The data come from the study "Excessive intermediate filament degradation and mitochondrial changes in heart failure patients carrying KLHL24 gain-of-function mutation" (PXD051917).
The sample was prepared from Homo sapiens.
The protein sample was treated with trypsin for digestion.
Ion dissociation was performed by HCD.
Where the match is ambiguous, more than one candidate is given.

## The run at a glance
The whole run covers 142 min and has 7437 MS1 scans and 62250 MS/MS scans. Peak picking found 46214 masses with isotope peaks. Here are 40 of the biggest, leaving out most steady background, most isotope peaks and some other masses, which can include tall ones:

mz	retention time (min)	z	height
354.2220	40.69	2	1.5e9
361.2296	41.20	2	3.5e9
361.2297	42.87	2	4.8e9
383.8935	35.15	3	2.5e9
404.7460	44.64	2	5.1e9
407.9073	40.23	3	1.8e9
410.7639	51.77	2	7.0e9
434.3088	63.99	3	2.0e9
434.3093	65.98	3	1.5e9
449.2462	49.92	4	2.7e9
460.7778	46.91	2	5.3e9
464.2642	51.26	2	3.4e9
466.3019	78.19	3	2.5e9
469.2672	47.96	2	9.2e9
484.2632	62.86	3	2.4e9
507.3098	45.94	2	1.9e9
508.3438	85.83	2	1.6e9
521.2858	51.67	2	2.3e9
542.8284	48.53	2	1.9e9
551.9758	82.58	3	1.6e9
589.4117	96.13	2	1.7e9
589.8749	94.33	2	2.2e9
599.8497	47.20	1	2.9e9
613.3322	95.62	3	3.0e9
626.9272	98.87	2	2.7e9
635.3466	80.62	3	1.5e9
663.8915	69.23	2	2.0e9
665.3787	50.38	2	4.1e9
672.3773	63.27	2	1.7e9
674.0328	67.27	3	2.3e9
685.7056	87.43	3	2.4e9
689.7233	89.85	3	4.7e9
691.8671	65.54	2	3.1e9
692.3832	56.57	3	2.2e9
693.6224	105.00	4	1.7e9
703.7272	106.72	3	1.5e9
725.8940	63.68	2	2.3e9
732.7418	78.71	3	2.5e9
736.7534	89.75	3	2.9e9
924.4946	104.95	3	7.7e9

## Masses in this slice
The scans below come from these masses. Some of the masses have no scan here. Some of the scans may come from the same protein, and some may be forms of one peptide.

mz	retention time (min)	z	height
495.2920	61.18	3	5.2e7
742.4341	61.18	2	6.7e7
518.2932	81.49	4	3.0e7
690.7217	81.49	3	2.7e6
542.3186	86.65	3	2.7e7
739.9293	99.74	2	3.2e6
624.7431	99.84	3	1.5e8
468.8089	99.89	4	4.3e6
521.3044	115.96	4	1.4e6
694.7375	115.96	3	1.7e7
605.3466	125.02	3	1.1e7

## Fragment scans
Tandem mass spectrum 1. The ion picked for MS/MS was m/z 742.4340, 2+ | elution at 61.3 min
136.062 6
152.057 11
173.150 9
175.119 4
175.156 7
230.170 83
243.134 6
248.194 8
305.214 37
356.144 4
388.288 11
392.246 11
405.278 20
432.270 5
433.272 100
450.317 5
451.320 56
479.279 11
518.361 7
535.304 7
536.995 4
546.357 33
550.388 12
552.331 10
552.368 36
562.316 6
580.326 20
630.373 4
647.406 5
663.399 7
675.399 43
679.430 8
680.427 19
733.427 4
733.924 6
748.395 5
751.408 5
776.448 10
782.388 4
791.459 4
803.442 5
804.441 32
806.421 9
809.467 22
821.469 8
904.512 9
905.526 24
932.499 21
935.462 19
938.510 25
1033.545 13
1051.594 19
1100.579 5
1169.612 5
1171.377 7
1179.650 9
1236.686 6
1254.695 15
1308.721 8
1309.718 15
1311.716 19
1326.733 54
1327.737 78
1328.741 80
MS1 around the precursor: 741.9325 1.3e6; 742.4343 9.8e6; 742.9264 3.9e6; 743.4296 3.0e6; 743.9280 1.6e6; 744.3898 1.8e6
Match: (+304.21)-QIEEQTK(+304.21) (99%)
Fragment annotation: y1+ = 451.320; y2+ = 552.368; y3+ = 680.427; y4+ = 809.467; y5+ = 938.510; y6+ = 1051.594; b1+ = 433.272; b2+ = 546.357; b3+ = 675.399; b4+ = 804.441; b5+ = 932.499; b6+ = 1033.545; y3-NH3+ = 663.399; y4-H2O+ = 791.459; a1+ = 405.278; a2+ = 518.361; a3+ = 647.406; a4+ = 776.448; precursor-H2O++ = 733.427; precursor-NH3++ = 733.924; IE internal = 243.134; cleaved tag = 305.214
Probably co-isolated: (+304.21)-SSTPEEVK(+304.21)/2 at m/z 742.93, with b2+ = 479.279; y2+ = 550.388; b3+ = 580.326; y3+ = 679.430; b5+ = 806.421; y5+ = 905.526; b6+ = 935.462

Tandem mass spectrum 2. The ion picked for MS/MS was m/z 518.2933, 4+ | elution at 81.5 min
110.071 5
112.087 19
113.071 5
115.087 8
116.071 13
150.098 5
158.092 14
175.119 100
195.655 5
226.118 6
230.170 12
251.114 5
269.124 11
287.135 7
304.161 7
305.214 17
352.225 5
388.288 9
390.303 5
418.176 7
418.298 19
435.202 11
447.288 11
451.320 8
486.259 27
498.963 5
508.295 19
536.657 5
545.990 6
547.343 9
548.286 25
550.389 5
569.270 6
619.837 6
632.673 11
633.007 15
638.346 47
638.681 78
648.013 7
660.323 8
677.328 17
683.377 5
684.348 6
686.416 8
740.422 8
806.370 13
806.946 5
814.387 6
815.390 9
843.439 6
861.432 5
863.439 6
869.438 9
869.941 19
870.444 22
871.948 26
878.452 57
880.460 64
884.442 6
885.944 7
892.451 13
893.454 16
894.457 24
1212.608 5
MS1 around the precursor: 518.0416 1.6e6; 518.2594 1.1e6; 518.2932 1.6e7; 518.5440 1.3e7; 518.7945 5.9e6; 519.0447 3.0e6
Match: (+304.21)-IEREK(+304.21)EELMER (99%)
Fragment annotation: y1+ = 175.119; y2+ = 304.161; y3+ = 435.202; y4+ = 548.286; y5+ = 677.328; y6+ = 806.370; y7++ = 619.837; b1+ = 418.298; b2+ = 547.343; b3++ = 352.225; b7+++ = 508.295; b8+++ = 545.990; y1-NH3+ = 158.092; y2-NH3+ = 287.135; y3-NH3+ = 418.176; b3-NH3+ = 686.416; a1+ = 390.303; immonium R-NH3 = 112.087; cleaved tag = 305.214

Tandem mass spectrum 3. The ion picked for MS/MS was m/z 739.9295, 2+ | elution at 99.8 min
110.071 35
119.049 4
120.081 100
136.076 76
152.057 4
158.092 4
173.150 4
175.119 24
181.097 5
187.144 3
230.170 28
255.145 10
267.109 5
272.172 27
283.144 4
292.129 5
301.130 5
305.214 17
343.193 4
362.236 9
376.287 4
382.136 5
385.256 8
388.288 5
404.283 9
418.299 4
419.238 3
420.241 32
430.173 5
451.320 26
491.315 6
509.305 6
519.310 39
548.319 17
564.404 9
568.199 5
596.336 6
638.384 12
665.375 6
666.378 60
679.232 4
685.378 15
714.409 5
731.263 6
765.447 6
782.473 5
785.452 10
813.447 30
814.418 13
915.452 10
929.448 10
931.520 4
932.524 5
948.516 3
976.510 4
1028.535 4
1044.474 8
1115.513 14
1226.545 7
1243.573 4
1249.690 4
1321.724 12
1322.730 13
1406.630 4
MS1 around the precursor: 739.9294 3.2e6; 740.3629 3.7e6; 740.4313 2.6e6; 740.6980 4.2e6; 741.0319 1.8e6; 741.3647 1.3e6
Match: (+304.21)-GFSTW(+31.99)LK(+304.21) (75%); alternatively none of these (25%)
Fragment annotation: y1+ = 451.320; y2+ = 564.404; y3+ = 782.473; b1+ = 362.236; b2+ = 509.305; b3+ = 596.336; b5+ = 915.452; b6+ = 1028.535; y3-NH3+ = 765.447; immonium F = 120.081; cleaved tag = 305.214

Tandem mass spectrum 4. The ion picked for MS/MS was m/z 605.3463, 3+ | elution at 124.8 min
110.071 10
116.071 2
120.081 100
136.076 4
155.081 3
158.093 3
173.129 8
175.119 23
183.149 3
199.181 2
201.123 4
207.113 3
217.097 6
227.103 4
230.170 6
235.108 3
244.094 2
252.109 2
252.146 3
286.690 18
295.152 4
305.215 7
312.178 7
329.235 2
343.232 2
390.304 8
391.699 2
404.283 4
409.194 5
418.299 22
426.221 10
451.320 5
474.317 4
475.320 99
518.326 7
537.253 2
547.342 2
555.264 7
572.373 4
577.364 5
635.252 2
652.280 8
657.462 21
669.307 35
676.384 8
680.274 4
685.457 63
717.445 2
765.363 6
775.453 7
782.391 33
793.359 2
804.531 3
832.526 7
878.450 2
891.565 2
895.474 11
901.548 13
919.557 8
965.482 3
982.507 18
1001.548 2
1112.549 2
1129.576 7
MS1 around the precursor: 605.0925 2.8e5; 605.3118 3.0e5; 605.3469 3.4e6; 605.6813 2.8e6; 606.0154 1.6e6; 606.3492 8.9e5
Match: (+304.21)-LGPLFSLLNENHR (99%)
Fragment annotation: y1+ = 175.119; y2+ = 312.178; y3+ = 426.221; y4+ = 555.264; y5+ = 669.307; y6+ = 782.391; y6++ = 391.699; y7+ = 895.474; y8+ = 982.507; y9+ = 1129.576; b1+ = 418.299; b2+ = 475.320; b3+ = 572.373; b4+ = 685.457; b5+ = 832.526; b6+ = 919.557; y1-NH3+ = 158.093; y2-NH3+ = 295.152; y3-NH3+ = 409.194; y4-H2O+ = 537.253; y5-NH3+ = 652.280; y6-NH3+ = 765.363; y7-NH3+ = 878.450; y8-NH3+ = 965.482; y9-NH3+ = 1112.549; b6-H2O+ = 901.548; a1+ = 390.304; a4+ = 657.462; a5+ = 804.531; a6+ = 891.565; GP internal = 155.081; SL-CO internal = 173.129; SL internal = 201.123; FS-CO internal = 207.113; FS-H2O internal = 217.097; FS internal = 235.108; NE internal = 244.094; NH internal = 252.109; immonium H = 110.071; immonium F = 120.081; cleaved tag = 305.215

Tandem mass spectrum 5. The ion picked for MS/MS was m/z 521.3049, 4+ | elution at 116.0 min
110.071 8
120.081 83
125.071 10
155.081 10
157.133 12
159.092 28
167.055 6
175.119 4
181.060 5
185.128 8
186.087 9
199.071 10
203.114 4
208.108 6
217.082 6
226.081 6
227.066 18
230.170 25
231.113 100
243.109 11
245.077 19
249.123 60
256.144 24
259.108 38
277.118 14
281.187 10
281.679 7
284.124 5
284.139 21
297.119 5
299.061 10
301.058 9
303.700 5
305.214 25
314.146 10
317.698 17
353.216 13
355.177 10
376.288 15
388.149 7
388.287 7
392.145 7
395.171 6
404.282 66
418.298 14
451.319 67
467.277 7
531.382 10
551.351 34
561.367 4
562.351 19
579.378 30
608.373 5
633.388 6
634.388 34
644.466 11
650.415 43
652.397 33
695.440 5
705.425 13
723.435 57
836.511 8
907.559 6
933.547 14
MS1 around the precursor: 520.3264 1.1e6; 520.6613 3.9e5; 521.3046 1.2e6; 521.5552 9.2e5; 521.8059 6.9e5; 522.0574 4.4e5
Match: (+304.21)-VFTAIANQPWAQK(+304.21) (99%)
Fragment annotation: y1+ = 451.319; y2+ = 579.378; y3+ = 650.415; y5+ = 933.547; y5++ = 467.277; b1+ = 404.282; b2+ = 551.351; b3+ = 652.397; b4+ = 723.435; b5+ = 836.511; b6+ = 907.559; y2-H2O+ = 561.367; y2-NH3+ = 562.351; y2-NH3++ = 281.679; y3-NH3+ = 633.388; b3-H2O+ = 634.388; b4-H2O+ = 705.425; a1+ = 376.288; a4+ = 695.440; AI-CO internal = 157.133; AI internal = 185.128; AN internal = 186.087; FT-H2O internal = 231.113; NQ internal = 243.109; FT internal = 249.123; PW-CO internal = 256.144; PW internal = 284.139; ANQ internal = 314.146; PWA internal = 355.177; immonium F = 120.081; immonium W = 159.092; cleaved tag = 305.214

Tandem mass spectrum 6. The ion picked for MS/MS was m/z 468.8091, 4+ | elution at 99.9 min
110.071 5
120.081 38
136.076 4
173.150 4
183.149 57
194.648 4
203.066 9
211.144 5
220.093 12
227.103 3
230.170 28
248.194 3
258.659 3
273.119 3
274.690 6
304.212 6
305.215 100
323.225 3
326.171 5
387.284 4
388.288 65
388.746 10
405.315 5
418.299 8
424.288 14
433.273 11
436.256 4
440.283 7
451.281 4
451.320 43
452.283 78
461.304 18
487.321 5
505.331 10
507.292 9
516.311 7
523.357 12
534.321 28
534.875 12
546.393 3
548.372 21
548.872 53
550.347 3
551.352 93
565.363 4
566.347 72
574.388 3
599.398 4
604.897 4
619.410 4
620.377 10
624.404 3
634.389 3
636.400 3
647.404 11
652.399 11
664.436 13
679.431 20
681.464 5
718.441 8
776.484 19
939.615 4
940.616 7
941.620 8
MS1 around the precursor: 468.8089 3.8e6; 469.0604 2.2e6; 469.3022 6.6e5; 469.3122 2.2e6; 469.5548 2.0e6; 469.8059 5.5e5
Match: (+304.21)-FVIK(+304.21)PIDK(+304.21) (99%)
Fragment annotation: y1+ = 451.320; y2+ = 566.347; y3+ = 679.431; y4+ = 776.484; y4++ = 388.746; y5++ = 604.897; b1+ = 452.283; b2+ = 551.352; b3+ = 664.436; b4++ = 548.872; a1+ = 424.288; a2+ = 523.357; PI-CO internal = 183.149; PI internal = 211.144; PID internal = 326.171; IK(+304.21) internal = 546.393; immonium F = 120.081; cleaved tag = 305.215

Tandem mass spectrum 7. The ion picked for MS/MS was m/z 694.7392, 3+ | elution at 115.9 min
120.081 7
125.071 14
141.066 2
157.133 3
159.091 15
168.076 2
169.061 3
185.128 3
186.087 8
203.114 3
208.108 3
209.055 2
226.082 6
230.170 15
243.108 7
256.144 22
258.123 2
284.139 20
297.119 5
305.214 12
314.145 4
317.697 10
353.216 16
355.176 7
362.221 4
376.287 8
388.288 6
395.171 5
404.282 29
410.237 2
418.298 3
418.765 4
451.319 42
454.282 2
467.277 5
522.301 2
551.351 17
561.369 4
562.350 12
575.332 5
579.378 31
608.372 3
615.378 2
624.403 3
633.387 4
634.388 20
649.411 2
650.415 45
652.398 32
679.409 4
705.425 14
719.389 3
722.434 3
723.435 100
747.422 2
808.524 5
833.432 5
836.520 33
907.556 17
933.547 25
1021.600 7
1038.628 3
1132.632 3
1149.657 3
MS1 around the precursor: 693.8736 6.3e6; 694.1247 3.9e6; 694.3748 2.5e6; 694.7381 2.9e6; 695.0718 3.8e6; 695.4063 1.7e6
Same neutral mass as scan 5, in a different charge state and at about the same time. The peaks in common include that scan's b4+, b5+, b6+, y1+, y2+, y3+, y5+ and y5++.
Match: (+304.21)-VFTAIANQPWAQK(+304.21) (99%)
Fragment annotation: y1+ = 451.319; y2+ = 579.378; y3+ = 650.415; y5+ = 933.547; y5++ = 467.277; b1+ = 404.282; b2+ = 551.351; b3+ = 652.398; b4+ = 723.435; b5+ = 836.520; b6+ = 907.556; b7+ = 1021.600; b8+ = 1149.657; y2-H2O+ = 561.369; y2-NH3+ = 562.350; y3-NH3+ = 633.387; y4-NH3++ = 410.237; b3-H2O+ = 634.388; b4-H2O+ = 705.425; b8-NH3+ = 1132.632; a1+ = 376.287; a3+ = 624.403; a5+ = 808.524; AI-CO internal = 157.133; AI internal = 185.128; AN internal = 186.087; NQ internal = 243.108; PW-CO internal = 256.144; WA internal = 258.123; PW internal = 284.139; ANQ internal = 314.145; PWA internal = 355.176; immonium F = 120.081; immonium W = 159.091; cleaved tag = 305.214

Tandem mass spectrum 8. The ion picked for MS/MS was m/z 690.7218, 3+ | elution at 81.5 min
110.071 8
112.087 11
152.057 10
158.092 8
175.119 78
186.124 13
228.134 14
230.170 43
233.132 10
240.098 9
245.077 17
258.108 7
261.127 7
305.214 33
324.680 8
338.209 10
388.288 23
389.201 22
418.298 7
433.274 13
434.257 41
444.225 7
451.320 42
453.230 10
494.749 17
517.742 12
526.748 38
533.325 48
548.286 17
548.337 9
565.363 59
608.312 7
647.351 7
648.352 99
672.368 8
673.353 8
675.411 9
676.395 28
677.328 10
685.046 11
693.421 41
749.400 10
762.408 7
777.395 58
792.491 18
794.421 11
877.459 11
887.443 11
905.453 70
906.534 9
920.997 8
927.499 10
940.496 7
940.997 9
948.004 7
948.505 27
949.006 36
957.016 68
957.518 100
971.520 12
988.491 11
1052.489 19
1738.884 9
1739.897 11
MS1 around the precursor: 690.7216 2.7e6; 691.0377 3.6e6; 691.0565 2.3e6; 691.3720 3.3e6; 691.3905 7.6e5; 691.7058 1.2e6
Same neutral mass as scan 2, at another charge and at about the same time. The peaks in common include scan 2's b1+, y1+, y4+ and y5+.
Match: (+304.21)-IEREK(+304.21)EELMER (90%)
Fragment annotation: y1+ = 175.119; y4+ = 548.286; y5+ = 677.328; y9++ = 762.408; b1+ = 418.298; y1-NH3+ = 158.092; precursor-NH3+++ = 685.046; immonium R-NH3 = 112.087; cleaved tag = 305.214
Probably co-isolated: (+304.21)-EVDEQM(+15.99)LNVQNK(+304.21)/3 at m/z 691.04, with y1+ = 451.320; b2+ = 533.325; y2+ = 565.363; b3+ = 648.352; y3+ = 693.421; b4+ = 777.395; y4+ = 792.491; b5+ = 905.453; y5+ = 906.534; b6+ = 1052.489

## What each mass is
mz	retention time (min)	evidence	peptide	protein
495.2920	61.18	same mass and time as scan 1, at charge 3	(+304.21)-QIEEQTK(+304.21)	MSN
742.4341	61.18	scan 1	(+304.21)-QIEEQTK(+304.21)	MSN
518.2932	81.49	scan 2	(+304.21)-IEREK(+304.21)EELMER	MSN (or a close relative)
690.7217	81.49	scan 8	(+304.21)-IEREK(+304.21)EELMER	MSN (or a close relative)
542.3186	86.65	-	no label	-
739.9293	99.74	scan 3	(+304.21)-GFSTW(+31.99)LK(+304.21) (uncertain)	MSN, if the peptide is right
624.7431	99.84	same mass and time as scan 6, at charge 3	(+304.21)-FVIK(+304.21)PIDK(+304.21)	MSN (or a close relative)
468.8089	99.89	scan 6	(+304.21)-FVIK(+304.21)PIDK(+304.21)	MSN (or a close relative)
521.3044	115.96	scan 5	(+304.21)-VFTAIANQPWAQK(+304.21)	PSMD5
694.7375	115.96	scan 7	(+304.21)-VFTAIANQPWAQK(+304.21)	PSMD5
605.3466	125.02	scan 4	(+304.21)-LGPLFSLLNENHR	PSMD5

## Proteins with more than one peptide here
- Scans 1, 2, 6 and 8: 3 peptides of Moesin (MSN, P26038). These scans cover residues 255-262, 340-350 and 353-359 of its 577 residues. 2 of the peptides could also come from a close relative. Scan 3 may belong here too.
- Scans 4, 5 and 7: 2 peptides of 26S proteasome non-ATPase regulatory subunit 5 (PSMD5, Q16401). These scans cover residues 46-58 and 417-429 of its 504 residues.